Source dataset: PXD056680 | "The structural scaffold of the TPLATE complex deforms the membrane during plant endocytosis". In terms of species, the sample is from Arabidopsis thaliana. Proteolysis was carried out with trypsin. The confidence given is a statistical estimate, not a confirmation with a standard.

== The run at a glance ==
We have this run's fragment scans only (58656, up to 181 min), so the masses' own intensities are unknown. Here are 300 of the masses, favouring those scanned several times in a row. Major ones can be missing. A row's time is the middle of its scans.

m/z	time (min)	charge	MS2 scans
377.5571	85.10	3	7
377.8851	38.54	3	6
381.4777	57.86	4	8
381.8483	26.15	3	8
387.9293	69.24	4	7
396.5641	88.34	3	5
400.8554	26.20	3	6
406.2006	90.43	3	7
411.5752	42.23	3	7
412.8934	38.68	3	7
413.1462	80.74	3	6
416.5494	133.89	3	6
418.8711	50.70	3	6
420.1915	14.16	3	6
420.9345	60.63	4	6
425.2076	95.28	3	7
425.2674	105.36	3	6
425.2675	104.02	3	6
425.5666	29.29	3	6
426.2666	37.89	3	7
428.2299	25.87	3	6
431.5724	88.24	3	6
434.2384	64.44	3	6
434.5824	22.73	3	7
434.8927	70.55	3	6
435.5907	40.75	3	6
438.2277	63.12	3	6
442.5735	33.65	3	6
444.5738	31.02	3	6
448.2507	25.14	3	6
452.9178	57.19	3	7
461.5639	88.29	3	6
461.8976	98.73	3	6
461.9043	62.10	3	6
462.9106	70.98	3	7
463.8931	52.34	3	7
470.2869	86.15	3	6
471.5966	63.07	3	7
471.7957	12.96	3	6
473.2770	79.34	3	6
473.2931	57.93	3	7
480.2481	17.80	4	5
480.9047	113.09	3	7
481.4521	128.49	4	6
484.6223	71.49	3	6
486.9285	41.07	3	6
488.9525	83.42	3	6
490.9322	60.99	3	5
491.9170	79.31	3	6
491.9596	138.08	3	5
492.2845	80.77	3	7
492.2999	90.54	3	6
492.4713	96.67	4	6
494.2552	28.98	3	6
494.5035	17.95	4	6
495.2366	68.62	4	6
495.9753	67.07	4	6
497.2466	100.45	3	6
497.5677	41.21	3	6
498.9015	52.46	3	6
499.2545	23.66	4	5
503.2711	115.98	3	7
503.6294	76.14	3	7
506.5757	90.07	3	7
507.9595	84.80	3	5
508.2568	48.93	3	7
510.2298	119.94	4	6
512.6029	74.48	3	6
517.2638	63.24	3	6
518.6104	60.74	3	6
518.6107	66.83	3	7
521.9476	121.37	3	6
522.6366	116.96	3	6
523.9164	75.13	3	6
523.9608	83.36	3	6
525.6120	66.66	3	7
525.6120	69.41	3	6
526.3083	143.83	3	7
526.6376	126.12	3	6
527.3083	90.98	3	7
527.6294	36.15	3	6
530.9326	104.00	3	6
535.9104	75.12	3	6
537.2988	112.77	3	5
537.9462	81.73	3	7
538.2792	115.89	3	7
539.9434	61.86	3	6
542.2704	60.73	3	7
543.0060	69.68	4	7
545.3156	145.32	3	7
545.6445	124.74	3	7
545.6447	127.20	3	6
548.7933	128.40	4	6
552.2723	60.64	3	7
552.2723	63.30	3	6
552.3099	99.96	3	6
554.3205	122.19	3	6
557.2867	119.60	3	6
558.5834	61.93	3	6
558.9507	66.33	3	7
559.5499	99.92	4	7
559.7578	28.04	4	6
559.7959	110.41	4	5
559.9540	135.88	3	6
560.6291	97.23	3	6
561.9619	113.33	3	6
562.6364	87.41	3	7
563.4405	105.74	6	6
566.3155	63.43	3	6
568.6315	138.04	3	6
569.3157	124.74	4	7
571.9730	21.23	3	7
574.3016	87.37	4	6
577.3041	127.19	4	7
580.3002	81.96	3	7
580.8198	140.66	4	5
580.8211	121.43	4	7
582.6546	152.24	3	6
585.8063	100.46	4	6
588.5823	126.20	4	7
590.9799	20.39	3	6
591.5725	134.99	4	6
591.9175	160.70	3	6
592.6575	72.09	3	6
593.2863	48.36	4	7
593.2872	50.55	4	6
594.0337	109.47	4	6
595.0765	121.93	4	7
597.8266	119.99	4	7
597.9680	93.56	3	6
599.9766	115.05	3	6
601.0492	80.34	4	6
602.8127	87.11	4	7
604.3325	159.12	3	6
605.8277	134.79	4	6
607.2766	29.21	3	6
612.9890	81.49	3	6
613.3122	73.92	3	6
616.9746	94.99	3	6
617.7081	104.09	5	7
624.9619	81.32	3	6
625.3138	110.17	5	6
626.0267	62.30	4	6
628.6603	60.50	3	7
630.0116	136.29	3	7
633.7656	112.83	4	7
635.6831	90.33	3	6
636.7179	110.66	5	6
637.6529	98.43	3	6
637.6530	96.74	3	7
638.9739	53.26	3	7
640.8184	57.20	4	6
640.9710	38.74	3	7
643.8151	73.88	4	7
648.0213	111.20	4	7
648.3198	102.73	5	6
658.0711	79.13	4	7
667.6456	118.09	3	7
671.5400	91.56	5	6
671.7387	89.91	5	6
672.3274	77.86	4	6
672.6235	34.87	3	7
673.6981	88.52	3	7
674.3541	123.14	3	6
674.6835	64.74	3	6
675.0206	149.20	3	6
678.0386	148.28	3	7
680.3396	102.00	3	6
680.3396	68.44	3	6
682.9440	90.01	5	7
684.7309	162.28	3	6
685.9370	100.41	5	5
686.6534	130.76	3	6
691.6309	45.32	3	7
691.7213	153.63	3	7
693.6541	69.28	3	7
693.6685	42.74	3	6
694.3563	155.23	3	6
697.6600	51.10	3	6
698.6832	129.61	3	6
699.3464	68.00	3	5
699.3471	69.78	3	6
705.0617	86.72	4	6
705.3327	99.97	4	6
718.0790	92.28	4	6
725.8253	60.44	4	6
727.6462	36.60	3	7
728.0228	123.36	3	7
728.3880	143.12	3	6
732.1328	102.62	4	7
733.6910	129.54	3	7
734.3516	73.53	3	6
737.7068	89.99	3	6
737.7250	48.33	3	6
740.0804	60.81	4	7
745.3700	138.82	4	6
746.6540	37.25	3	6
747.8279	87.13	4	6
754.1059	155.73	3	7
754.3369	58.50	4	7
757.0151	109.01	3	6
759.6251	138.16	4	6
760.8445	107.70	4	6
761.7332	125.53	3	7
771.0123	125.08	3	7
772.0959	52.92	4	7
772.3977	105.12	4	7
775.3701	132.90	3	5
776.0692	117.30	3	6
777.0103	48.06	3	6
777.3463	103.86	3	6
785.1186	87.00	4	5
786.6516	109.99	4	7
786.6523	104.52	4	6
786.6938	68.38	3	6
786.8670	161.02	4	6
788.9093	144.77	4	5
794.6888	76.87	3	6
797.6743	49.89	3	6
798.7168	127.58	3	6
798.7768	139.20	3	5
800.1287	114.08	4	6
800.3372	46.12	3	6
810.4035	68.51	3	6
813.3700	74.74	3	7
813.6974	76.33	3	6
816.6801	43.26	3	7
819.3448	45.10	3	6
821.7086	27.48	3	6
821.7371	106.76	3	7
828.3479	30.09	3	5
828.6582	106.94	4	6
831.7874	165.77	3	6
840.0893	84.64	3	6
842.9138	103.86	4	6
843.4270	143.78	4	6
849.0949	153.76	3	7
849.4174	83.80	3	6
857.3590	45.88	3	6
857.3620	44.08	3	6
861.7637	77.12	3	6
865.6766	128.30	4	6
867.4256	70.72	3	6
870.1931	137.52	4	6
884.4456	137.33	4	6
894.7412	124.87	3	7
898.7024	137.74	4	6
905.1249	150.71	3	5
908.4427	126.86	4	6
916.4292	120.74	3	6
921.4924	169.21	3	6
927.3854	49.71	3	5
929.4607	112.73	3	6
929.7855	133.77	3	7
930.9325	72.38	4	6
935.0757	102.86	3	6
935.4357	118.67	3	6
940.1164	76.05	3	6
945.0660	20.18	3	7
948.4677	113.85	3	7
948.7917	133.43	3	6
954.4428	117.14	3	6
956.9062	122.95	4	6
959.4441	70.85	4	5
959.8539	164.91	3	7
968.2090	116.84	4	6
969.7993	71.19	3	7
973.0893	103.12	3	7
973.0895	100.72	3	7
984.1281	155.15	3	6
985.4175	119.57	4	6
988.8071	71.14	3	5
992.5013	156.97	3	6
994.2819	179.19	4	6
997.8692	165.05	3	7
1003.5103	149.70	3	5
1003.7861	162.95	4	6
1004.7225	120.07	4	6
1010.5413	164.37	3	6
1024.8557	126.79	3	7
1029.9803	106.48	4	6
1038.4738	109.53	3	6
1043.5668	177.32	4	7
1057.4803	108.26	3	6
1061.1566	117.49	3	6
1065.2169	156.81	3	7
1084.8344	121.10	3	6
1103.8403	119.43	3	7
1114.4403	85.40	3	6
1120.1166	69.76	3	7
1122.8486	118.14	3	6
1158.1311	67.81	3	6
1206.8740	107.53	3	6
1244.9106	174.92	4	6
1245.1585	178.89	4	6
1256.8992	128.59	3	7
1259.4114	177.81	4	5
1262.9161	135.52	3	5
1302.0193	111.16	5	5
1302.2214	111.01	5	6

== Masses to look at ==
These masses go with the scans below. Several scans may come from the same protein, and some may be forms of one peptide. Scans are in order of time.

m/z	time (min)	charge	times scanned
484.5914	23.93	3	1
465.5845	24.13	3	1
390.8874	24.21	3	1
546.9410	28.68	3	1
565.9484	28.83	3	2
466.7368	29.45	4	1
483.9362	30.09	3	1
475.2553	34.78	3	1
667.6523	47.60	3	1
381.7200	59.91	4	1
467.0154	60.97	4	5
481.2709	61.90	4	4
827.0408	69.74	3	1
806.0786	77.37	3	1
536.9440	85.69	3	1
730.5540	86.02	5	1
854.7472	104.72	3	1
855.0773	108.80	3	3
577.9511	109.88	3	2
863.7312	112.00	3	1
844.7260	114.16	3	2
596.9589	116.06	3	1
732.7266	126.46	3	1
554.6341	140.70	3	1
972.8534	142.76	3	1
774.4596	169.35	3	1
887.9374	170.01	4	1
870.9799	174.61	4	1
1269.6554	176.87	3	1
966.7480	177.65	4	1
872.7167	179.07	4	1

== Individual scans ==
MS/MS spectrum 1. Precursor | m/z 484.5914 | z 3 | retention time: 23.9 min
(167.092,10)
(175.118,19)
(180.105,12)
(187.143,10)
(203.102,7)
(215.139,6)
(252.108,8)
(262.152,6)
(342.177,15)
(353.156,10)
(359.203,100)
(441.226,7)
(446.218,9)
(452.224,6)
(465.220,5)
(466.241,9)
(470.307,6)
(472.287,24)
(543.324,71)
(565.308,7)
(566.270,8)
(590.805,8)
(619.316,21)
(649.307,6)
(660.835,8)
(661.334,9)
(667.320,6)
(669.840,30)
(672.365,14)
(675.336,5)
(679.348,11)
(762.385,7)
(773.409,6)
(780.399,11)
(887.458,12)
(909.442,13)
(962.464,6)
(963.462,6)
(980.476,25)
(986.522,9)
Fragment ions: 175.12 [y1], 262.15 [y2], 359.20 [y3], 180.11 [y3++], 472.29 [y4], 543.32 [y5], 672.37 [y6], 773.41 [y7], 887.46 [y8], 986.52 [y9], 590.81 [y10++], 619.32 [y11++], 669.84 [y12++], 215.14 [b2], 466.24 [b4], 565.31 [b5], 679.35 [b6], 780.40 [b7], 909.44 [b8], 980.48 [b9], 342.18 [y3-NH3], 660.84 [y12-H2O++], 661.33 [b6-H2O], 762.39 [b7-H2O], 446.22 [b8-H2O++], 962.46 [b9-H2O], 187.14 [a2], 252.11 [internal-GH(+57.02)], 353.16 [internal-TGH(+57.02)], 452.22 [internal-TGH(+57.02)V], 465.22 [internal-GH(+57.02)VN], 963.46 [b9-H2O M+1]
Leading candidate: LTGH(+57.02)VNTEALPSR
P(correct): 90%
Alternative assignments: none found
Protein: Single-stranded DNA-binding protein WHY2, mitochondrial (WHY2, Q8VYF7)

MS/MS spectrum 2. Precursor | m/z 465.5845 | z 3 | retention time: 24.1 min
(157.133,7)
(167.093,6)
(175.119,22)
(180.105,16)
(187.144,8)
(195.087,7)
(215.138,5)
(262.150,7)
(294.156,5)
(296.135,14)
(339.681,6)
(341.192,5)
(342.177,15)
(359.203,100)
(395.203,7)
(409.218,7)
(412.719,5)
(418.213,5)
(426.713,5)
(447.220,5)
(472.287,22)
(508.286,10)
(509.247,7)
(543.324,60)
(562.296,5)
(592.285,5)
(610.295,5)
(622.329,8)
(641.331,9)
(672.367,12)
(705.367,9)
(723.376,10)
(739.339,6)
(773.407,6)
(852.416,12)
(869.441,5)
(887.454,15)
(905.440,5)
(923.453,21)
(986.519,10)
Relative to scan 1, this peptide measures about 57.02 Da lighter. Recurring here: scan 1's y3, y3++, y4, y5, y6, y7, y8 and y9. Shifted by that mass: that scan's b4 to 409.22, b5 to 508.29, b6 to 622.33, b7 to 723.38, b8 to 852.42.
Fragment ions: 175.12 [y1], 262.15 [y2], 359.20 [y3], 180.11 [y3++], 472.29 [y4], 543.32 [y5], 672.37 [y6], 773.41 [y7], 887.45 [y8], 986.52 [y9], 562.30 [y10++], 641.33 [y12++], 215.14 [b2], 409.22 [b4], 508.29 [b5], 622.33 [b6], 723.38 [b7], 852.42 [b8], 426.71 [b8++], 923.45 [b9], 341.19 [y3-H2O], 342.18 [y3-NH3], 869.44 [y8-H2O], 705.37 [b7-H2O], 905.44 [b9-H2O], 187.14 [a2], 167.09 [internal-GH-CO], 195.09 [internal-GH], 294.16 [internal-GHV], 296.14 [internal-TGH], 395.20 [internal-TGHV]
Leading candidate: LTGHVNTEALPSR
P(correct): 99%
Alternative assignments: none found
Protein: Single-stranded DNA-binding protein WHY2, mitochondrial (WHY2, Q8VYF7)

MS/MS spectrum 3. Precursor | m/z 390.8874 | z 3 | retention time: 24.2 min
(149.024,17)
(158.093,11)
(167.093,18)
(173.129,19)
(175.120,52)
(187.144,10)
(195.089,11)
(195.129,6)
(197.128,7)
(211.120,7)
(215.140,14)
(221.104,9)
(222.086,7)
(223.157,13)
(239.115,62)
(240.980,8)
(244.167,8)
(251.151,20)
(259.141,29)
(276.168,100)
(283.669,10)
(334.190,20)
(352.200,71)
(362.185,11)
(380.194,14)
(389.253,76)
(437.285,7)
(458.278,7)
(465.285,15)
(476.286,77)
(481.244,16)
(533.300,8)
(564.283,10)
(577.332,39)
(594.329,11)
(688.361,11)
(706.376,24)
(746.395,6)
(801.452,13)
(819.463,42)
Fragment ions: 175.12 [y1], 276.17 [y2], 389.25 [y3], 195.13 [y3++], 476.29 [y4], 577.33 [y5], 706.38 [y6], 819.46 [y7], 215.14 [b2], 352.20 [b3], 465.29 [b4], 594.33 [b5], 158.09 [y1-NH3], 259.14 [y2-NH3], 458.28 [y4-H2O], 688.36 [y6-H2O], 801.45 [y7-H2O], 197.13 [b2-H2O], 334.19 [b3-H2O], 187.14 [a2], 211.12 [internal-TH-CO], 221.10 [internal-TH-H2O], 223.16 [internal-HL-CO], 239.12 [internal-TH], 251.15 [internal-HL], 362.19 [internal-HLE-H2O], 380.19 [internal-HLE], 481.24 [internal-THLE]
Leading candidate: LTHLETSITR
P(correct): 99%
Alternative assignments: none found
Protein: Similarity to transcription regulator (Q9FK48)

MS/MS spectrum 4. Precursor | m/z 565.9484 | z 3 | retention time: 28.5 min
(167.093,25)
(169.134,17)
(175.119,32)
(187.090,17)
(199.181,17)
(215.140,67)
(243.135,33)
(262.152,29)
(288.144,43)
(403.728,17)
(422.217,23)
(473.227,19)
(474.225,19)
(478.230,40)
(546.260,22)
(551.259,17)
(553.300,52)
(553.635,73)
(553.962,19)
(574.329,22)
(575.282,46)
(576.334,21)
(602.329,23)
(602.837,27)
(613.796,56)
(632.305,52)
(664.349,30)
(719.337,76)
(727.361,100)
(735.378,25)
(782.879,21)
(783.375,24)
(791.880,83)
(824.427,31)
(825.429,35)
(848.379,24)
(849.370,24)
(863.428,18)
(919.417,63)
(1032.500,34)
Fragment ions: 175.12 [y1], 262.15 [y2], 478.23 [y4], 575.28 [y5], 288.14 [y5++], 632.31 [y6], 719.34 [y7], 848.38 [y8], 919.42 [y9], 1032.50 [y10], 613.80 [y11++], 727.36 [y13++], 791.88 [y14++], 243.14 [b2], 664.35 [b5], 782.88 [y14-H2O++], 783.38 [y14-NH3++], 215.14 [a2], 422.22 [internal-NIH(+57.02)], 551.26 [internal-ENIH(+57.02)]
Leading candidate: LENIH(+57.02)IAESGPSESR
P(correct): 90%
Alternative assignments: none found
Protein: Uncharacterized protein F15D2.27 (F15D2.27, Q9C7R5)

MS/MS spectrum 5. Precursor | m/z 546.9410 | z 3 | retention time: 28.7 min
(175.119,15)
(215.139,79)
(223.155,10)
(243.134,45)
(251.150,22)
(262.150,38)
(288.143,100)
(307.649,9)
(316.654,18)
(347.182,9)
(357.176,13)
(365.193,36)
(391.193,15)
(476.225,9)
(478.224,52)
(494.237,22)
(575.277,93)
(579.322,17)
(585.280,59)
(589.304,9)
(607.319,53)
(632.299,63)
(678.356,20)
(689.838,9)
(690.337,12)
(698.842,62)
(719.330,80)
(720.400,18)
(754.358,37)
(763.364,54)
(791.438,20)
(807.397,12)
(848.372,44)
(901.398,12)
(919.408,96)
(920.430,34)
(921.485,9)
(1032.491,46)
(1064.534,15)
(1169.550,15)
Against scan 4, the neutral mass is about 57.02 Da lighter. The peaks in common include scan 4's y4, y5, y5++, y6, y7, y8, y9 and y10. Shifted by that mass, divided by the ion's charge: scan 4's b5 to 607.32, y11++ to 585.28, y13++ to 698.84, y14++ to 763.36.
Fragment ions: 175.12 [y1], 262.15 [y2], 391.19 [y3], 478.22 [y4], 575.28 [y5], 288.14 [y5++], 632.30 [y6], 316.65 [y6++], 719.33 [y7], 848.37 [y8], 919.41 [y9], 1032.49 [y10], 1169.55 [y11], 585.28 [y11++], 698.84 [y13++], 763.36 [y14++], 243.13 [b2], 357.18 [b3], 607.32 [b5], 720.40 [b6], 791.44 [b7], 1064.53 [b10], 307.65 [y6-H2O++], 901.40 [y9-H2O], 689.84 [y13-H2O++], 690.34 [y13-NH3++], 754.36 [y14-H2O++], 589.30 [b5-H2O], 215.14 [a2], 579.32 [a5], 223.16 [internal-IH-CO], 251.15 [internal-IH], 365.19 [internal-NIH], 494.24 [internal-ENIH]
Leading candidate: LENIHIAESGPSESR
P(correct): 99%
Alternative assignments: none found
Protein: Uncharacterized protein F15D2.27 (F15D2.27, Q9C7R5)

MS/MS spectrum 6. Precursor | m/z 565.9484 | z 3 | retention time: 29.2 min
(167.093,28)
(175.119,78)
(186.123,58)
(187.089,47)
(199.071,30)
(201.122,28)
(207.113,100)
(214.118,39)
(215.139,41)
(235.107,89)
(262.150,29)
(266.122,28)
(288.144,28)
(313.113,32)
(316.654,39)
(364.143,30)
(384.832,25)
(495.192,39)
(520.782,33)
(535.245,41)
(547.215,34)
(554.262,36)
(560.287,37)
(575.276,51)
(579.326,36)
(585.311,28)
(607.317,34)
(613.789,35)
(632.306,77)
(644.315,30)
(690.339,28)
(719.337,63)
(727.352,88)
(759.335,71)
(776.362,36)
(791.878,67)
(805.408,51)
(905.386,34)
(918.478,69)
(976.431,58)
The same precursor as scan 4. A modification may sit on another residue here, which would move the fragments between the two sites. Recurring here: that scan's y2, y5, y5++, y6, y7, y11++, y13++ and y14++.
Fragment ions: 175.12 [y1], 262.15 [y2], 575.28 [y5], 288.14 [y5++], 632.31 [y6], 316.65 [y6++], 719.34 [y7], 905.39 [y8], 976.43 [y9], 613.79 [y11++], 727.35 [y13++], 791.88 [y14++], 607.32 [b5], 644.32 [b12-H2O++], 215.14 [a2], 579.33 [a5]
Leading candidate: LENIHIAE(+57.02)SGPSESR
P(correct): 70%
Alternative assignments: none found
Protein: Uncharacterized protein F15D2.27 (F15D2.27, Q9C7R5), if the peptide is right

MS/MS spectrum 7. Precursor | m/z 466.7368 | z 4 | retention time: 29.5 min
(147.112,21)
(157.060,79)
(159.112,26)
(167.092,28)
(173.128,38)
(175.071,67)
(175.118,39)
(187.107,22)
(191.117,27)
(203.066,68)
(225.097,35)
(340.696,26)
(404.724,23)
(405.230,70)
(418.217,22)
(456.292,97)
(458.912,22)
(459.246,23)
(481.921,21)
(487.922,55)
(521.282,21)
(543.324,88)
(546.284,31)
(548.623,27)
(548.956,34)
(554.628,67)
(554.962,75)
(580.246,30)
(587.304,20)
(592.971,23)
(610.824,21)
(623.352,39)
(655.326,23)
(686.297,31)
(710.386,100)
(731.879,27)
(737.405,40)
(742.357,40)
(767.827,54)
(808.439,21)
Fragment ions: 175.12 [y1], 456.29 [y4], 543.32 [y5], 340.70 [y6++], 737.41 [y7], 808.44 [y8], 404.72 [y8++], 458.91 [y13+++], 487.92 [y14+++], 554.63 [y16+++], 592.97 [y17+++], 203.07 [b2], 610.82 [y12-NH3++], 175.07 [a2], 225.10 [internal-SH], 459.25 [y13+++ M+1], 554.96 [y16+++ M+1]
Leading candidate: SDSLSHQTSLAGHSPLAR
P(correct): 99%
Alternative assignments: none found
Protein: Serine/arginine repetitive matrix protein (AXX17_At2g14750, A0A178VYY7)

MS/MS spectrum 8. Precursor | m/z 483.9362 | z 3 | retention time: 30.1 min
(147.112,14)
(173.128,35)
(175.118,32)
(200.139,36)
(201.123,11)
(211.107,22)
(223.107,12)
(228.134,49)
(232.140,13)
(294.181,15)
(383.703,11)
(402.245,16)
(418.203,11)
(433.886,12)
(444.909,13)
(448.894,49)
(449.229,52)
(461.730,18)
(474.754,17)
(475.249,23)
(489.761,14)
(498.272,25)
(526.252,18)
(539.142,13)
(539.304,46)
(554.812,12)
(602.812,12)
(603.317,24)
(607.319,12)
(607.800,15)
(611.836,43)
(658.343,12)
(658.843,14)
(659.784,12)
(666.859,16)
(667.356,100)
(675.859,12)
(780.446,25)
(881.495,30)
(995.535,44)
Fragment ions: 175.12 [y1], 402.25 [y3], 539.30 [y4], 667.36 [y5], 780.45 [y6], 881.50 [y7], 995.54 [y8], 498.27 [y8++], 554.81 [y9++], 611.84 [y10++], 675.86 [y11++], 228.13 [b2], 489.76 [y8-NH3++], 603.32 [y10-NH3++], 666.86 [y11-H2O++], 211.11 [b2-NH3], 200.14 [a2]
Leading candidate: VQNLNTLQHNLR
P(correct): 99%
Alternative assignments: none found
Protein: Sucrose synthase (C24_LOCUS14519, A0A5S9XHE2)

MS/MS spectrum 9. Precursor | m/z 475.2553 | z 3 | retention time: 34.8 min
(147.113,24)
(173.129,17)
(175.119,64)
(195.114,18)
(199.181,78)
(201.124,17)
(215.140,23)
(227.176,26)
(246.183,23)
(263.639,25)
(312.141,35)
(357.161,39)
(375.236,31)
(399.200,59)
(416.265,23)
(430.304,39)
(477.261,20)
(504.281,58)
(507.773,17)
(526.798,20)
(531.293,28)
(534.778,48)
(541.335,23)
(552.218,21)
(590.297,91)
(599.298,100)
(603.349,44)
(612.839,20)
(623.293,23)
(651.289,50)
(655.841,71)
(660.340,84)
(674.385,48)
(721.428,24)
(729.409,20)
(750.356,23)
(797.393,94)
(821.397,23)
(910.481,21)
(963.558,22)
Fragment ions: 175.12 [y1], 416.27 [y3], 531.29 [y4], 660.34 [y5], 797.39 [y6], 399.20 [y6++], 910.48 [y7], 534.78 [y9++], 599.30 [y10++], 655.84 [y11++], 227.18 [b2], 590.30 [y10-H2O++], 199.18 [a2], 215.14 [internal-TL]
Leading candidate: ILEGTLHEDLQR
P(correct): 99%
Alternative assignments: none found
Protein: hypothetical protein (AT9943_LOCUS2334, A0A7G2DX04)

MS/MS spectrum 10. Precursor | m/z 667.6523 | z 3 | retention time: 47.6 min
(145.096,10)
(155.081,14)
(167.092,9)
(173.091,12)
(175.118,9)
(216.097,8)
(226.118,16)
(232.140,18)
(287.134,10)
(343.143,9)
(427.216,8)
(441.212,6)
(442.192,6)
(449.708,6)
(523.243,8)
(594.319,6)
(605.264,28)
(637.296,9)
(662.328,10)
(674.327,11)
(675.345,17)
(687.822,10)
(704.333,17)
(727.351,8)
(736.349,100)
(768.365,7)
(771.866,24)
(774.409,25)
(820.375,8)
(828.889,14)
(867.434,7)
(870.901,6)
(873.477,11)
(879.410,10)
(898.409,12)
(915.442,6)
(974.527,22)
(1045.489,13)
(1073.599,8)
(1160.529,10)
Fragment ions: 175.12 [y1], 232.14 [y2], 605.26 [y6], 704.33 [y7], 898.41 [y8], 449.71 [y8++], 1045.49 [y9], 523.24 [y9++], 637.30 [y11++], 687.82 [y12++], 736.35 [y13++], 771.87 [y14++], 828.89 [y15++], 879.41 [y16++], 173.09 [b2], 727.35 [b14++], 820.38 [y15-NH3++], 870.90 [y16-NH3++], 155.08 [b2-H2O], 226.12 [b3-H2O], 441.21 [b5-H2O], 442.19 [b5-NH3], 145.10 [a2], 216.10 [internal-TN], 287.13 [internal-ATN], 427.22 [internal-PTLD], 768.37 [internal-PTLDFH(+57.02)]
Leading candidate: ATATNAPTLDFH(+57.02)VGSNDGR
P(correct): 90%
Alternative assignments: none found
Protein: Serine/arginine repetitive matrix protein (AXX17_At2g14750, A0A178VYY7)

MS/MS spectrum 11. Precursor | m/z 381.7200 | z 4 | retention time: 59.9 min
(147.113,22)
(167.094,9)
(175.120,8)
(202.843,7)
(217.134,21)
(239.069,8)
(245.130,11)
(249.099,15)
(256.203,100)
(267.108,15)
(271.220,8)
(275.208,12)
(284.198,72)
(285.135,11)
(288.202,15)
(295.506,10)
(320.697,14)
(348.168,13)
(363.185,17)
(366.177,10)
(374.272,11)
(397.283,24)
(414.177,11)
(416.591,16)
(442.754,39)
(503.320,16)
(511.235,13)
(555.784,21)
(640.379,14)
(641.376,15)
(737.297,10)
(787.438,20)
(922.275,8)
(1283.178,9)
Fragment ions: 147.11 [y1], 275.21 [y2], 374.27 [y3], 503.32 [y4], 320.70 [y5++], 787.44 [y6], 442.75 [y7++], 295.51 [y7+++], 284.20 [b2], 397.28 [b3], 640.38 [b5], 555.78 [y9-NH3++], 256.20 [a2], 217.13 [internal-PF-CO], 245.13 [internal-PF], 249.10 [internal-HE-H2O], 267.11 [internal-HE], 285.14 [internal-FH], 348.17 [internal-HEV-H2O], 366.18 [internal-HEV], 414.18 [internal-FHE], 511.24 [internal-PFHE]
Leading candidate: (+57.02)-LLLQDPFHEVKK
P(correct): 70%
Alternative assignments: none found
Protein: Flocculation protein (DUF1296) (At3g07660, Q0WUY5), if the peptide is right

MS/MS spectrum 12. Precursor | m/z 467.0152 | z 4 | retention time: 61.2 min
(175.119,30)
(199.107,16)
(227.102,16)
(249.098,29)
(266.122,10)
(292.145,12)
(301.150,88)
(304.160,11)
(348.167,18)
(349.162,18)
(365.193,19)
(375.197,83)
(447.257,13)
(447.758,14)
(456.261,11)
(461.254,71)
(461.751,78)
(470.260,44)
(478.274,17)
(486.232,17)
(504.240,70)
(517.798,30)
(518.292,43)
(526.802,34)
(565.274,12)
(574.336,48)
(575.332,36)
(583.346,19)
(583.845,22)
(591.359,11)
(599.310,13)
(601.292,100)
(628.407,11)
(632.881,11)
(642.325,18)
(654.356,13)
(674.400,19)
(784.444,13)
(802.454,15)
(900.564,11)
Fragment ions: 175.12 [y1], 304.16 [y2], 375.20 [y3], 504.24 [y4], 601.29 [y5], 301.15 [y5++], 266.12 [b2], 365.19 [b3], 478.27 [b4], 591.36 [b5], 802.45 [b7], 470.26 [b8++], 526.80 [b9++], 583.35 [b10++], 632.88 [b11++], 486.23 [y4-H2O], 292.15 [y5-H2O++], 249.10 [b2-NH3], 348.17 [b3-NH3], 461.25 [b4-NH3], 574.34 [b5-NH3], 784.44 [b7-H2O], 461.75 [b8-NH3++], 517.80 [b9-H2O++], 518.29 [b9-NH3++], 199.11 [internal-PE-CO], 227.10 [internal-PE], 349.16 [internal-PNH], 575.33 [internal-PNHIL], 674.40 [internal-PNHILV], 583.85 [b10++ M+1]
Leading candidate: QHVIIPNHILVPEAER
P(correct): 99%
Alternative assignments: none found
Protein: Flocculation protein (DUF1296) (At3g07660, Q0WUY5)

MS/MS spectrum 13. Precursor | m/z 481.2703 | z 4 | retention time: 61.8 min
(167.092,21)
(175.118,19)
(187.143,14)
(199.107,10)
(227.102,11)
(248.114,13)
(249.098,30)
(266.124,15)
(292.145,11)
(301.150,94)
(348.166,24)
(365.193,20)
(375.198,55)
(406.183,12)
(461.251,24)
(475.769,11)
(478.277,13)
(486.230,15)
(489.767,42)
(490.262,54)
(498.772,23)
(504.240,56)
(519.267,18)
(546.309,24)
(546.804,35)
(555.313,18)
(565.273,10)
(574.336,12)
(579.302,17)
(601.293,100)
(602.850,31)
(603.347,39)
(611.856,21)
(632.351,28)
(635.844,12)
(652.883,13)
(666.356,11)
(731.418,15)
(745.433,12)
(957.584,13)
Against scan 12, this peptide measures about 57.02 Da heavier. Shared peaks include scan 12's b2, b3, b4, y1, y3, y4, y5 and y5++. Shifted by that mass, divided by the ion's charge: that scan's b8++ to 498.77, b9++ to 555.31, b10++ to 611.86.
Fragment ions: 175.12 [y1], 375.20 [y3], 504.24 [y4], 601.29 [y5], 301.15 [y5++], 666.36 [y11++], 266.12 [b2], 365.19 [b3], 478.28 [b4], 498.77 [b8++], 555.31 [b9++], 611.86 [b10++], 486.23 [y4-H2O], 292.15 [y5-H2O++], 248.11 [b2-H2O], 249.10 [b2-NH3], 348.17 [b3-NH3], 461.25 [b4-NH3], 574.34 [b5-NH3], 489.77 [b8-H2O++], 490.26 [b8-NH3++], 546.31 [b9-H2O++], 546.80 [b9-NH3++], 602.85 [b10-H2O++], 603.35 [b10-NH3++], 652.88 [b11-NH3++], 199.11 [internal-PE-CO], 227.10 [internal-PE], 406.18 [internal-PNH(+57.02)], 519.27 [internal-IPNH(+57.02)], 632.35 [internal-PNH(+57.02)IL], 731.42 [internal-PNH(+57.02)ILV]
Leading candidate: QHVIIPNH(+57.02)ILVPEAER
P(correct): 70%
Alternative assignments: none found
Protein: Flocculation protein (DUF1296) (At3g07660, Q0WUY5), if the peptide is right

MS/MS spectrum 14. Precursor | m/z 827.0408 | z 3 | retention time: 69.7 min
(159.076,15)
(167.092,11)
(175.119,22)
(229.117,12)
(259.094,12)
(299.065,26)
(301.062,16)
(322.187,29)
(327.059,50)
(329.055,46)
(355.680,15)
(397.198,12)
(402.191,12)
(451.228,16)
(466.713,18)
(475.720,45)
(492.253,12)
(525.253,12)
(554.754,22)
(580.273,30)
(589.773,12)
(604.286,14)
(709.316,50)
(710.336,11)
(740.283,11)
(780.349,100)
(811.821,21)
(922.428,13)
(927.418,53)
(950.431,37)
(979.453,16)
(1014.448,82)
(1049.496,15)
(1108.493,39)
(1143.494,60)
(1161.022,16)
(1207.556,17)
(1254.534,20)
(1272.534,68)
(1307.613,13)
Fragment ions: 175.12 [y1], 322.19 [y2], 451.23 [y3], 580.27 [y4], 709.32 [y5], 780.35 [y6], 927.42 [y7], 1014.45 [y8], 1143.49 [y9], 1272.53 [y10], 1161.02 [y19++], 159.08 [b2], 979.45 [b9], 1108.49 [b10], 554.75 [b10++], 1207.56 [b11], 604.29 [b11++], 1254.53 [y10-H2O], 229.12 [internal-EV], 259.09 [internal-EE], 492.25 [internal-PLSH(+57.02)]
Leading candidate: SAPLSH(+57.02)NSQEVEESFAEEEFR
P(correct): 60%
Alternative assignments: SAPLSHNSQE(+57.02)VEESFAEEEFR (prob. 10%)
These differ only in where the modification sits.
Protein: Flocculation protein (DUF1296) (At3g07660, Q0WUY5), if the peptide is right

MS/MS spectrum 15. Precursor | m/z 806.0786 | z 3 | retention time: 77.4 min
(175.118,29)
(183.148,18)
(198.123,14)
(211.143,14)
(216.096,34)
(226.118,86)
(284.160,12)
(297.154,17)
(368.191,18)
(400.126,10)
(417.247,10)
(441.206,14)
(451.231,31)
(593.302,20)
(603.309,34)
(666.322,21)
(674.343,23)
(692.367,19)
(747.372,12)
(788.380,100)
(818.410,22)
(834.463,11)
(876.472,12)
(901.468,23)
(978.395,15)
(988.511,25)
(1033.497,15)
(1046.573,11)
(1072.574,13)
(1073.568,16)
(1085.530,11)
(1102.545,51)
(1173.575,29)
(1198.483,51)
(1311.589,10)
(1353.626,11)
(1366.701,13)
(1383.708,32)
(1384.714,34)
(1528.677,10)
Fragment ions: 175.12 [y1], 417.25 [y3], 603.31 [y5], 674.34 [y6], 788.38 [y7], 901.47 [y8], 451.23 [y8++], 988.51 [y9], 1102.55 [y10], 1173.58 [y11], 1383.71 [y13], 692.37 [y13++], 216.10 [b2], 441.21 [b4], 666.32 [b6], 1033.50 [b10], 1085.53 [y10-NH3], 1366.70 [y13-NH3], 818.41 [y16-H2O++], 183.15 [internal-PL-CO], 198.12 [internal-QP-CO], 211.14 [internal-PL], 226.12 [internal-QP], 297.15 [internal-PQA], 368.19 [internal-PQAA], 593.30 [internal-PQPQAA], 1384.71 [y13 M+1]
Leading candidate: SQPQPQPQAAPLANSLNAGELER
P(correct): 99%
Alternative assignments: none found
Protein: Eukaryotic translation initiation factor isoform 4G-2 (EIF(ISO)4G2, O82233)

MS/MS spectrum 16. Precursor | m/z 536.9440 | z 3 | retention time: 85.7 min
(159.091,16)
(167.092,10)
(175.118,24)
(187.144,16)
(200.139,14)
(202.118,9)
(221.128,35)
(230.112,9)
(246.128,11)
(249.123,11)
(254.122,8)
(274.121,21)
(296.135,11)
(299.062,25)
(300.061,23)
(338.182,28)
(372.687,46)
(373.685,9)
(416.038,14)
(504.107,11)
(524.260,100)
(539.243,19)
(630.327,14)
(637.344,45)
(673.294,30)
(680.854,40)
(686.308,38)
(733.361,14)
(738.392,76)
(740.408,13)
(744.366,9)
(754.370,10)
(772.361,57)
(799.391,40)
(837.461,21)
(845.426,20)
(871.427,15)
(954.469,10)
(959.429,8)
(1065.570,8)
Fragment ions: 175.12 [y1], 338.18 [y2], 524.26 [y3], 637.34 [y4], 738.39 [y5], 837.46 [y6], 1065.57 [y8], 630.33 [y9++], 680.85 [y10++], 249.12 [b2], 673.29 [b5], 772.36 [b6], 871.43 [b7], 254.12 [y3-NH3++], 954.47 [b8-H2O], 221.13 [a2], 744.37 [a6], 296.14 [internal-TH(+57.02)], 159.09 [imm(W)]
Leading candidate: TFTH(+57.02)EVVTLWYR
P(correct): 70%
Alternative assignments: none found
Protein: Cyclin-dependent kinase A-1 (CDKA-1, P24100), if the peptide is right

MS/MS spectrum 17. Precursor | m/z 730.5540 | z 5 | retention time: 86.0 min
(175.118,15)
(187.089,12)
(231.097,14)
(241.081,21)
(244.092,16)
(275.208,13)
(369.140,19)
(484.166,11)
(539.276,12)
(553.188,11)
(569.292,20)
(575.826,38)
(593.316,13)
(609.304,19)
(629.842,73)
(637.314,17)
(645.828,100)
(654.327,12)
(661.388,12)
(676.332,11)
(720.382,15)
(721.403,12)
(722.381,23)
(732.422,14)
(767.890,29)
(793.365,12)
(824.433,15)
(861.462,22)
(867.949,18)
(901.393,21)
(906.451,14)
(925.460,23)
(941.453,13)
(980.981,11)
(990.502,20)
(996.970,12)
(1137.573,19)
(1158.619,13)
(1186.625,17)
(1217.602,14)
Fragment ions: nothing assigned
Leading candidate: none found

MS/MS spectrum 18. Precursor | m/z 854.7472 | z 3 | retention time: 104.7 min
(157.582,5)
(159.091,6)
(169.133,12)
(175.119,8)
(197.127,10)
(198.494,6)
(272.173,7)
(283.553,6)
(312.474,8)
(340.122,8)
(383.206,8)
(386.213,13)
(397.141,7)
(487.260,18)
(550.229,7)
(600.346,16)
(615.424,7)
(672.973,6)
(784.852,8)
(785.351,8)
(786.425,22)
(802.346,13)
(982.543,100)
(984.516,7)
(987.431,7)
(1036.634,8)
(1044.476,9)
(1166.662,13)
Fragment ions: 175.12 [y1], 386.21 [y4], 487.26 [y5], 600.35 [y6], 786.43 [y7], 982.54 [y9], 1166.66 [y11], 340.12 [b3-H2O], 397.14 [b4-H2O], 169.13 [internal-PV-CO], 197.13 [internal-PV], 383.21 [internal-PVW], 159.09 [imm(W)]
Leading candidate: ENNGYSTTGQQSEALPVWITGPGR
P(correct): 90%
Alternative assignments: none found
Protein: Flocculation protein (DUF1296) (At3g07660, Q0WUY5)

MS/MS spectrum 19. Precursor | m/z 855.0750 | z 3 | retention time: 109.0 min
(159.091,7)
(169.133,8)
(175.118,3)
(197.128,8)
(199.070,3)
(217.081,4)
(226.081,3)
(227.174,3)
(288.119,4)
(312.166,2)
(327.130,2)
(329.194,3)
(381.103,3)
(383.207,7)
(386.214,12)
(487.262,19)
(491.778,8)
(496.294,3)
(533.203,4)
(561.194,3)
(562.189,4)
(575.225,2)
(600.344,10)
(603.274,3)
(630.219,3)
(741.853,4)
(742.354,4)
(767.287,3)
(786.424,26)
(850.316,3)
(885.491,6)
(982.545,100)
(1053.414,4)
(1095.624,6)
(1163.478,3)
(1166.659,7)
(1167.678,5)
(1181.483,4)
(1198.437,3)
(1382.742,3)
Against scan 18, this peptide measures about 0.98 Da heavier. The peaks in common include that scan's y1, y4, y5, y6, y7, y9 and y11.
Fragment ions: 175.12 [y1], 329.19 [y3], 386.21 [y4], 487.26 [y5], 600.34 [y6], 786.42 [y7], 885.49 [y8], 982.55 [y9], 491.78 [y9++], 1095.62 [y10], 1166.66 [y11], 1382.74 [y13], 767.29 [b7], 1053.41 [b10], 1181.48 [b11], 312.17 [y3-NH3], 226.08 [b2-H2O], 561.19 [b5-H2O], 850.32 [b8-H2O], 1163.48 [b11-H2O], 169.13 [internal-PV-CO], 197.13 [internal-PV], 199.07 [internal-SE-H2O], 217.08 [internal-SE], 288.12 [internal-SEA], 383.21 [internal-PVW], 496.29 [internal-LPVW], 159.09 [imm(W)]
Leading candidate: ENN(+0.98)GYSTTGQQSEALPVWITGPGR
P(correct): 95%
Alternative assignments: none found
Protein: Flocculation protein (DUF1296) (At3g07660, Q0WUY5)

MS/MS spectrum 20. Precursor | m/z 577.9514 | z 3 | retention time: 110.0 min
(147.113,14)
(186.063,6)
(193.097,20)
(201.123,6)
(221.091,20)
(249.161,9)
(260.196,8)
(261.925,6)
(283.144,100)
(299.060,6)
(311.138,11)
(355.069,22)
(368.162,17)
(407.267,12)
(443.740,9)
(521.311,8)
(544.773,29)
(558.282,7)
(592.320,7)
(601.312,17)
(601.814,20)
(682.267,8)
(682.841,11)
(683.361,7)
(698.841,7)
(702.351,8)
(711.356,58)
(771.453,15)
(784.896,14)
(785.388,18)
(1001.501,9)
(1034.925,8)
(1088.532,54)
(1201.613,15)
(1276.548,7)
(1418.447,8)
Fragment ions: 147.11 [y1], 260.20 [y2], 407.27 [y3], 521.31 [y4], 771.45 [y6], 443.74 [y7++], 1001.50 [y8], 1088.53 [y9], 544.77 [y9++], 1201.61 [y10], 601.31 [y10++], 682.84 [y11++], 711.36 [y12++], 784.90 [y13++], 311.14 [b2], 368.16 [b3], 592.32 [y10-H2O++], 702.35 [y12-H2O++], 283.14 [a2], 193.10 [internal-GY-CO], 201.12 [internal-IS], 221.09 [internal-GY], 601.81 [y10++ M+1]
Leading candidate: YFGYISDDHINFLK
P(correct): 99%
Alternative assignments: none found
Protein: Serine/arginine repetitive matrix protein (AXX17_At2g14750, A0A178VYY7)

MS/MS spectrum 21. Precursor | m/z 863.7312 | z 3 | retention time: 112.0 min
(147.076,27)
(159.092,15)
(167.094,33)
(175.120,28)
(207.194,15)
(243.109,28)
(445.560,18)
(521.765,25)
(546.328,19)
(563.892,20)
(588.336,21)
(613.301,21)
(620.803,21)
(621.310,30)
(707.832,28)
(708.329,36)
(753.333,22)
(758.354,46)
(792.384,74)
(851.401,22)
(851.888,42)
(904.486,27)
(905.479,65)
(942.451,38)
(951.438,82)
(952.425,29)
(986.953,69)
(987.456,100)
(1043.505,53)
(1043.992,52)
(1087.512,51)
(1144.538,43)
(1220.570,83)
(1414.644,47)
Fragment ions: 175.12 [y1], 792.38 [y6], 905.48 [y7], 1220.57 [y10], 1414.64 [y11], 707.83 [y11++], 758.35 [y12++], 851.40 [y13++], 951.44 [y15++], 986.95 [y16++], 1043.51 [y17++], 942.45 [y15-H2O++], 147.08 [a2], 243.11 [internal-QN], 159.09 [imm(W)], 708.33 [y11++ M+1], 987.46 [y16++ M+1]
Leading candidate: SSQNSLAAEWTH(+57.02)GEELPNWYGR
P(correct): 40%
Alternative assignments: none found
Protein: Protein PAT1 homolog (PAT1, Q0WPK4), if the peptide is right

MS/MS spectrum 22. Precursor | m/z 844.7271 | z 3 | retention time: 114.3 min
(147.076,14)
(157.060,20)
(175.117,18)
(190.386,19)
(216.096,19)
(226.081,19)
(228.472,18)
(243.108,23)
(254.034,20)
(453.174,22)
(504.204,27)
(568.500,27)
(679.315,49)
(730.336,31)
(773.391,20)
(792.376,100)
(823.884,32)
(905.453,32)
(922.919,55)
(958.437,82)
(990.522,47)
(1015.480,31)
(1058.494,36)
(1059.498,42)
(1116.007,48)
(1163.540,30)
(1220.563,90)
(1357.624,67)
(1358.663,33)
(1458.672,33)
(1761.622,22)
Fragment ions: 175.12 [y1], 792.38 [y6], 905.45 [y7], 1163.54 [y9], 1220.56 [y10], 1357.62 [y11], 679.32 [y11++], 1458.67 [y12], 922.92 [y15++], 958.44 [y16++], 1058.49 [y18++], 504.20 [b5], 157.06 [b2-H2O], 147.08 [a2], 216.10 [internal-SQ], 243.11 [internal-QN], 453.17 [internal-HGEE]
Leading candidate: SSQNSLAAEWTHGEELPNWYGR
P(correct): 99%
Alternative assignments: none found
Protein: Protein PAT1 homolog (PAT1, Q0WPK4)

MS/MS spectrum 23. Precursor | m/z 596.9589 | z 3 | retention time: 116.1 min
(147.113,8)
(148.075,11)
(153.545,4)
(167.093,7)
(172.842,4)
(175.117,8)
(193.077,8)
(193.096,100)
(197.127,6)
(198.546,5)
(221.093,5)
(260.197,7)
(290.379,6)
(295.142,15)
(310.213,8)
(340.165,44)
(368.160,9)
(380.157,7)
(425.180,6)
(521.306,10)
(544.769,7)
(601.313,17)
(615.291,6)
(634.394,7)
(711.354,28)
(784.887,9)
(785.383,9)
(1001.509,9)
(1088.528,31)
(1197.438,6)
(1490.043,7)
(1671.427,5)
Against scan 20, the neutral mass is about 57.02 Da heavier. The peaks in common include scan 20's y2, y4, y8, y9, y9++, y10++, y12++ and y13++. Shifted by that mass: that scan's b2 to 368.16, b3 to 425.18.
Fragment ions: 147.11 [y1], 260.20 [y2], 521.31 [y4], 634.39 [y5], 1001.51 [y8], 1088.53 [y9], 544.77 [y9++], 601.31 [y10++], 711.35 [y12++], 784.89 [y13++], 221.09 [b1], 368.16 [b2], 425.18 [b3], 193.10 [a1], 340.17 [a2], 785.38 [y13++ M+1]
Leading candidate: (+57.02)-YFGYISDDHINFLK
P(correct): 85%
Alternative assignments: none found
Protein: Serine/arginine repetitive matrix protein (AXX17_At2g14750, A0A178VYY7)

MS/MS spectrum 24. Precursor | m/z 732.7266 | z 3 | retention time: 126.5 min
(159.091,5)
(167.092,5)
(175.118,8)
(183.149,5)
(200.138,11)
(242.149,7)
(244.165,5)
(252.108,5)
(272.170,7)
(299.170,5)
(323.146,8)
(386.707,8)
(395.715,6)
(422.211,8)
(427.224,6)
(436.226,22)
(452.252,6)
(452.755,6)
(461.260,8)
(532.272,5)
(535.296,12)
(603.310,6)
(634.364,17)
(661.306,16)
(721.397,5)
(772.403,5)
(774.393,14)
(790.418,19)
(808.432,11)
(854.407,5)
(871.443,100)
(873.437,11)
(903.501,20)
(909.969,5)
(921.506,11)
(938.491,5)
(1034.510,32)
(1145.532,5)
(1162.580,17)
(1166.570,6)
Fragment ions: 175.12 [y1], 272.17 [y2], 661.31 [y5], 774.39 [y6], 871.44 [y7], 436.23 [y7++], 1034.51 [y8], 1162.58 [y9], 252.11 [b2], 323.15 [b3], 422.21 [b4], 535.30 [b5], 634.36 [b6], 721.40 [b7], 808.43 [b8], 921.51 [b9], 461.26 [b9++], 854.41 [y7-NH3], 427.22 [y7-H2O++], 1145.53 [y9-NH3], 790.42 [b8-H2O], 395.72 [b8-H2O++], 903.50 [b9-H2O], 452.25 [b9-H2O++], 242.15 [internal-LQ], 452.76 [b9-H2O++ M+1]
Leading candidate: (+57.02)-GHAVLVSSLLQYPLTQC(+57.02)PR
P(correct): 50%
Alternative assignments: GH(+57.02)AVLVSSLLQYPLTQC(+57.02)PR (prob. 20%)
These differ only in where the modification sits.
Protein: Transcription regulator (NOT1, F4HVV6), if the peptide is right

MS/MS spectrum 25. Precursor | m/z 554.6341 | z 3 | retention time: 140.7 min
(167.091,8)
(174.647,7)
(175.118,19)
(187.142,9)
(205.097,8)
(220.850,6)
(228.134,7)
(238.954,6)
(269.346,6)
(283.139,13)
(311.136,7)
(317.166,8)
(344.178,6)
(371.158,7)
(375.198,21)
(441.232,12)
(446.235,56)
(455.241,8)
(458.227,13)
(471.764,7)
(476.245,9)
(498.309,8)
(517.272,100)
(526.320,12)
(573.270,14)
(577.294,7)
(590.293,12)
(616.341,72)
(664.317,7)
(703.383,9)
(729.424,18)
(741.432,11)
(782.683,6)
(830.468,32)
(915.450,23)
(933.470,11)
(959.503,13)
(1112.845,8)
Fragment ions: 175.12 [y1], 375.20 [y3], 446.24 [y4], 517.27 [y5], 616.34 [y6], 729.42 [y7], 830.47 [y8], 205.10 [b2], 476.25 [b5], 590.29 [b6], 703.38 [b7], 933.47 [b9], 573.27 [b6-NH3], 915.45 [b9-H2O], 228.13 [internal-LN], 458.23 [internal-NIET]
Leading candidate: FGSALNIETLVAAAER
P(correct): 99%
Alternative assignments: none found
Protein: Transcription regulator (NOT1, F4HVV6)

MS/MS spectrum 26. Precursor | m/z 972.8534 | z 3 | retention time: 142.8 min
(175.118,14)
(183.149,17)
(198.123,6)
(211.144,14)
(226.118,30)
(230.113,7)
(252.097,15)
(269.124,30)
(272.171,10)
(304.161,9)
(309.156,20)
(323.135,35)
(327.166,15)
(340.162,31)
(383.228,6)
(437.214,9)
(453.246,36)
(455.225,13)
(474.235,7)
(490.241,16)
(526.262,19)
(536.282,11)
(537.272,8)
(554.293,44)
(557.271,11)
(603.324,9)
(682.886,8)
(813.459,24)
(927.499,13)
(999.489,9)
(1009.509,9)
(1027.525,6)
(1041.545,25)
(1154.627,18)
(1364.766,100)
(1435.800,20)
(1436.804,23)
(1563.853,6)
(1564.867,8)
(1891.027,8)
Fragment ions: 175.12 [y1], 304.16 [y2], 490.24 [y3], 603.32 [y4], 813.46 [y6], 927.50 [y7], 1041.55 [y8], 1154.63 [y9], 1364.77 [y11], 682.89 [y11++], 1435.80 [y12], 1563.85 [y13], 269.12 [b2], 340.16 [b3], 453.25 [b4], 554.29 [b5], 1027.53 [b9], 252.10 [b2-NH3], 323.14 [b3-NH3], 536.28 [b5-H2O], 1009.51 [b9-H2O], 183.15 [internal-PI-CO], 198.12 [internal-PQ-CO], 211.14 [internal-PI], 226.12 [internal-PQ], 230.11 [internal-QT], 309.16 [internal-TPQ-H2O], 327.17 [internal-TPQ], 383.23 [internal-PAIT], 455.23 [internal-PQTQ], 474.24 [internal-PQTF], 526.26 [internal-PQTQA], 1436.80 [y12 M+1], 1564.87 [y13 M+1]
Leading candidate: (+57.02)-NPAITPQTFPQTQAPIINNPLLWER
P(correct): 70%
Alternative assignments: none found
Protein: Similarity to transcription regulator (Q9FK48), if the peptide is right

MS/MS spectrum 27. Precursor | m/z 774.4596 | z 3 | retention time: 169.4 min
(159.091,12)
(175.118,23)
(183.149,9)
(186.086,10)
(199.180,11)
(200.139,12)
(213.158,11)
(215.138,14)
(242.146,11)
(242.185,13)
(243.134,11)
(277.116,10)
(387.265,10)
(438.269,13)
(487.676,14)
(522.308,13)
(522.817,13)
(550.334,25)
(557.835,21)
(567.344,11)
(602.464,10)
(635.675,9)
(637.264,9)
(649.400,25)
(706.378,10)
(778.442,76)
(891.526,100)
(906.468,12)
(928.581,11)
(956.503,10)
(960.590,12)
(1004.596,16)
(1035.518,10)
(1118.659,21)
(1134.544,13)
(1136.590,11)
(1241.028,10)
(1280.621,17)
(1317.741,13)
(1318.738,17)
Fragment ions: 175.12 [y1], 387.27 [y3], 550.33 [y4], 649.40 [y5], 778.44 [y6], 891.53 [y7], 1004.60 [y8], 1118.66 [y9], 438.27 [b5], 960.59 [b10], 1317.74 [b14], 200.14 [a3], 186.09 [internal-AN], 213.16 [internal-VI], 215.14 [internal-IT], 243.13 [internal-LE], 1318.74 [b14 M+1]
Leading candidate: GIGPLPNVVITAANILEVYIVR
P(correct): 90%
Alternative assignments: none found
Protein: Cleavage and polyadenylation specificity factor subunit 1 (CPSF160, Q9FGR0)

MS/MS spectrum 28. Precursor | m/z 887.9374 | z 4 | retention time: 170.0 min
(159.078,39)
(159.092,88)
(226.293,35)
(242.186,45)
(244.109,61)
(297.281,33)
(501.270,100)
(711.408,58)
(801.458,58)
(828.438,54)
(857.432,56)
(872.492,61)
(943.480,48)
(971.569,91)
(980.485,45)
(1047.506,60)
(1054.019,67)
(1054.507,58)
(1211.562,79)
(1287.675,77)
Fragment ions: 801.46 [y7], 872.49 [y8], 971.57 [y9], 1287.68 [y12], 980.49 [y18++], 1054.02 [y19++], 244.11 [b2], 159.08 [internal-AS], 159.09 [imm(W)]
Leading candidate: GWLETLMALIGEQFDEADEIC(+57.02)GVVASVRPQSK
P(correct): 60%
Alternative assignments: none found
Protein: Eukaryotic translation initiation factor isoform 4E (EIF(ISO)4E, O04663), if the peptide is right

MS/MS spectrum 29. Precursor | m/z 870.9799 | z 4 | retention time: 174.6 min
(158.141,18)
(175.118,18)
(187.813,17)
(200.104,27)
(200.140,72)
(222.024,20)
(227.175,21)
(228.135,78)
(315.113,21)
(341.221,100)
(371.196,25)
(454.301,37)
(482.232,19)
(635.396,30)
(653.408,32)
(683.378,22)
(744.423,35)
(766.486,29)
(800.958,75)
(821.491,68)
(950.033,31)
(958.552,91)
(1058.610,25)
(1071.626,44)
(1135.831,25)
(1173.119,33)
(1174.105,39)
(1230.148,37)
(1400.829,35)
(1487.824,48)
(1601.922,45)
Fragment ions: 175.12 [y1], 635.40 [y5], 821.49 [y7], 958.55 [y8], 1071.63 [y9], 1487.82 [y13], 744.42 [y13++], 800.96 [y14++], 950.03 [y17++], 1173.12 [y21++], 228.14 [b2], 341.22 [b3], 454.30 [b4], 653.41 [b6], 766.49 [b7], 200.14 [a2], 200.10 [internal-AQ], 227.18 [internal-LL], 371.20 [internal-QIE]
Leading candidate: NLLLAQIEQLC(+57.02)ANTGQILSSELIHSVLSFLR
P(correct): 90%
Alternative assignments: none found
Protein: Transcription regulator (NOT1, F4HVV6)

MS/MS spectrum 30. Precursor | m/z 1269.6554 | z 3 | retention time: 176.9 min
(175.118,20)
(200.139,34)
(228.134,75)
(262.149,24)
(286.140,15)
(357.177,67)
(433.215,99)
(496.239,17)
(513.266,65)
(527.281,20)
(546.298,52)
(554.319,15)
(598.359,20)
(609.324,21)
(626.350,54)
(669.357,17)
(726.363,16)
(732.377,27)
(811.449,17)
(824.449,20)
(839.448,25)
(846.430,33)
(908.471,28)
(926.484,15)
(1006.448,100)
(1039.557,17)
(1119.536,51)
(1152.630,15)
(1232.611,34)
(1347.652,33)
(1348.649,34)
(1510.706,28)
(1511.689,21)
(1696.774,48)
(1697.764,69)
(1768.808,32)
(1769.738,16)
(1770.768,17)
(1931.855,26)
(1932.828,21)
Fragment ions: 175.12 [y1], 262.15 [y2], 433.22 [y4], 546.30 [y5], 732.38 [y6], 1006.45 [y8], 1119.54 [y9], 1232.61 [y10], 1347.65 [y11], 1510.71 [y12], 1696.77 [y14], 228.13 [b2], 357.18 [b3], 513.27 [b5], 626.35 [b6], 824.45 [b8], 496.24 [b5-NH3], 609.32 [b6-NH3], 200.14 [a2], 286.14 [internal-EVG], 554.32 [internal-PTLLE], 1348.65 [y11 M+1], 1697.76 [y14 M+1]
Leading candidate: NLEVGIPTLLEDGISLLVYAGEYDLIC(+57.02)NWLGNSR
P(correct): 99%
Alternative assignments: none found
Protein: Serine carboxypeptidase-like 49 (SCPL49, P32826)

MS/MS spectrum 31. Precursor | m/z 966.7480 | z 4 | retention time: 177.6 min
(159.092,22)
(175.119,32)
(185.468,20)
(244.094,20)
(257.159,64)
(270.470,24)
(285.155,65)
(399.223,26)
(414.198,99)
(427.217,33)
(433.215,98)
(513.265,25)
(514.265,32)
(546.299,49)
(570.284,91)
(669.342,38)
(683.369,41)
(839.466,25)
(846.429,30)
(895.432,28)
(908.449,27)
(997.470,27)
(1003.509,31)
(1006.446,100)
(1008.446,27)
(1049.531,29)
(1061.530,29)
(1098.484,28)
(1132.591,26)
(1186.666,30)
Fragment ions: 175.12 [y1], 433.22 [y4], 546.30 [y5], 846.43 [y7], 1006.45 [y8], 285.16 [b2], 414.20 [b3], 513.27 [b4], 570.28 [b5], 683.37 [b6], 257.16 [a2], 399.22 [internal-LEVG], 669.34 [internal-PTLLED], 159.09 [imm(W)]
Leading candidate: (+57.02)-NLEVGIPTLLEDGISLLVYAGEYDLIC(+57.02)NWLGNSR
P(correct): 40%
Alternative assignments: none found
Protein: Serine carboxypeptidase-like 49 (SCPL49, P32826), if the peptide is right

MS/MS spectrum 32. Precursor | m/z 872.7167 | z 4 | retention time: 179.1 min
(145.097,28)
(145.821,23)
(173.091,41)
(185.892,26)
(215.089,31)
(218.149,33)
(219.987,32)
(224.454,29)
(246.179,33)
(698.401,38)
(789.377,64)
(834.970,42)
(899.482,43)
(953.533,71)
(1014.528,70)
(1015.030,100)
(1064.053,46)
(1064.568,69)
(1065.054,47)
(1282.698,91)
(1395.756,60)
Fragment ions: 218.15 [y2], 953.53 [y9], 1282.70 [y12], 698.40 [y13++], 834.97 [y16++], 899.48 [y17++], 1014.53 [y19++], 1064.05 [y20++], 173.09 [b2], 789.38 [b8-H2O], 145.10 [a2], 1015.03 [y19++ M+1]
Leading candidate: TATDFAISLLQSLVTEESSVISELHSLVDALAK
P(correct): 90%
Alternative assignments: none found
Protein: Transcription regulator (NOT1, F4HVV6)

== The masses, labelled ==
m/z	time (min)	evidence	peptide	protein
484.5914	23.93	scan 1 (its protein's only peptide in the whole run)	LTGH(+57.02)VNTEALPSR	WHY2 (rests on one peptide)
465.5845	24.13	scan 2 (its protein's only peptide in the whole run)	LTGHVNTEALPSR	WHY2 (rests on one peptide)
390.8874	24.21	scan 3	LTHLETSITR	Similarity to transcription regulator (Q9FK48)
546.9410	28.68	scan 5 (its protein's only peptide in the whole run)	LENIHIAESGPSESR	F15D2.27 (rests on one peptide)
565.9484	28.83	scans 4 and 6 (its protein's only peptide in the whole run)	LENIH(+57.02)IAESGPSESR	F15D2.27 (rests on one peptide)
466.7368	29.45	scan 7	SDSLSHQTSLAGHSPLAR	Serine/arginine repetitive matrix protein (A0A178VYY7)
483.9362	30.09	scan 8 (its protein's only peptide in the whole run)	VQNLNTLQHNLR	Sucrose synthase (A0A5S9XHE2) (rests on one peptide)
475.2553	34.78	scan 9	ILEGTLHEDLQR	hypothetical protein (A0A7G2DX04)
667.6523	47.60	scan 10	ATATNAPTLDFH(+57.02)VGSNDGR	Serine/arginine repetitive matrix protein (A0A178VYY7)
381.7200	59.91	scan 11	(+57.02)-LLLQDPFHEVKK (uncertain)	Flocculation protein (DUF1296) (Q0WUY5), if the peptide is right
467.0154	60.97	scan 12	QHVIIPNHILVPEAER	Flocculation protein (DUF1296) (Q0WUY5)
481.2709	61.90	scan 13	QHVIIPNH(+57.02)ILVPEAER (uncertain)	Flocculation protein (DUF1296) (Q0WUY5), if the peptide is right
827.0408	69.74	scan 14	SAPLSH(+57.02)NSQEVEESFAEEEFR (uncertain)	Flocculation protein (DUF1296) (Q0WUY5), if the peptide is right
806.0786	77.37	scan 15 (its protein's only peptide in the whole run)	SQPQPQPQAAPLANSLNAGELER	EIF(ISO)4G2 (rests on one peptide)
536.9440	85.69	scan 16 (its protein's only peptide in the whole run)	TFTH(+57.02)EVVTLWYR (uncertain)	CDKA-1, if the peptide is right (rests on one peptide)
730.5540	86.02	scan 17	unlabelled	-
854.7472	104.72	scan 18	ENNGYSTTGQQSEALPVWITGPGR	Flocculation protein (DUF1296) (Q0WUY5)
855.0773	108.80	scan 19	ENN(+0.98)GYSTTGQQSEALPVWITGPGR	Flocculation protein (DUF1296) (Q0WUY5)
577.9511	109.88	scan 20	YFGYISDDHINFLK	Serine/arginine repetitive matrix protein (A0A178VYY7)
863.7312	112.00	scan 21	SSQNSLAAEWTH(+57.02)GEELPNWYGR (only a guess)	PAT1, if the peptide is right
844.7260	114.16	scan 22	SSQNSLAAEWTHGEELPNWYGR	PAT1
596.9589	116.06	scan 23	(+57.02)-YFGYISDDHINFLK	Serine/arginine repetitive matrix protein (A0A178VYY7)
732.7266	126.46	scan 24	(+57.02)-GHAVLVSSLLQYPLTQC(+57.02)PR (uncertain)	NOT1, if the peptide is right
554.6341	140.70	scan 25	FGSALNIETLVAAAER	NOT1
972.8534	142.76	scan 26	(+57.02)-NPAITPQTFPQTQAPIINNPLLWER (uncertain)	Similarity to transcription regulator (Q9FK48), if the peptide is right
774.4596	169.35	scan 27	GIGPLPNVVITAANILEVYIVR	CPSF160
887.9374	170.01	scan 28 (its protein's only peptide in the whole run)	GWLETLMALIGEQFDEADEIC(+57.02)GVVASVRPQSK (uncertain)	EIF(ISO)4E, if the peptide is right (rests on one peptide)
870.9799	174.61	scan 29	NLLLAQIEQLC(+57.02)ANTGQILSSELIHSVLSFLR	NOT1
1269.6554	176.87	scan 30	NLEVGIPTLLEDGISLLVYAGEYDLIC(+57.02)NWLGNSR	SCPL49
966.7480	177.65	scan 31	(+57.02)-NLEVGIPTLLEDGISLLVYAGEYDLIC(+57.02)NWLGNSR (only a guess)	SCPL49, if the peptide is right
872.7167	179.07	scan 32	TATDFAISLLQSLVTEESSVISELHSLVDALAK	NOT1

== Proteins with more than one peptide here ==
- Scans 7, 10, 20 and 23: 3 peptides of Serine/arginine repetitive matrix protein (AXX17_At2g14750, A0A178VYY7). These scans cover residues 329-346, 651-669 and 697-710 of its 1211 residues.
- Scans 12, 18 and 19: 2 peptides of Flocculation protein (DUF1296) (At3g07660, Q0WUY5). These scans cover residues 367-382 and 737-760 of its 841 residues. Scans 11, 13 and 14 may belong here too.
- Scans 25, 29 and 32: 3 peptides of Transcription regulator (NOT1, F4HVV6). These scans cover residues 186-216, 975-990 and 1802-1834 of its 2431 residues. Scan 24 may belong here too.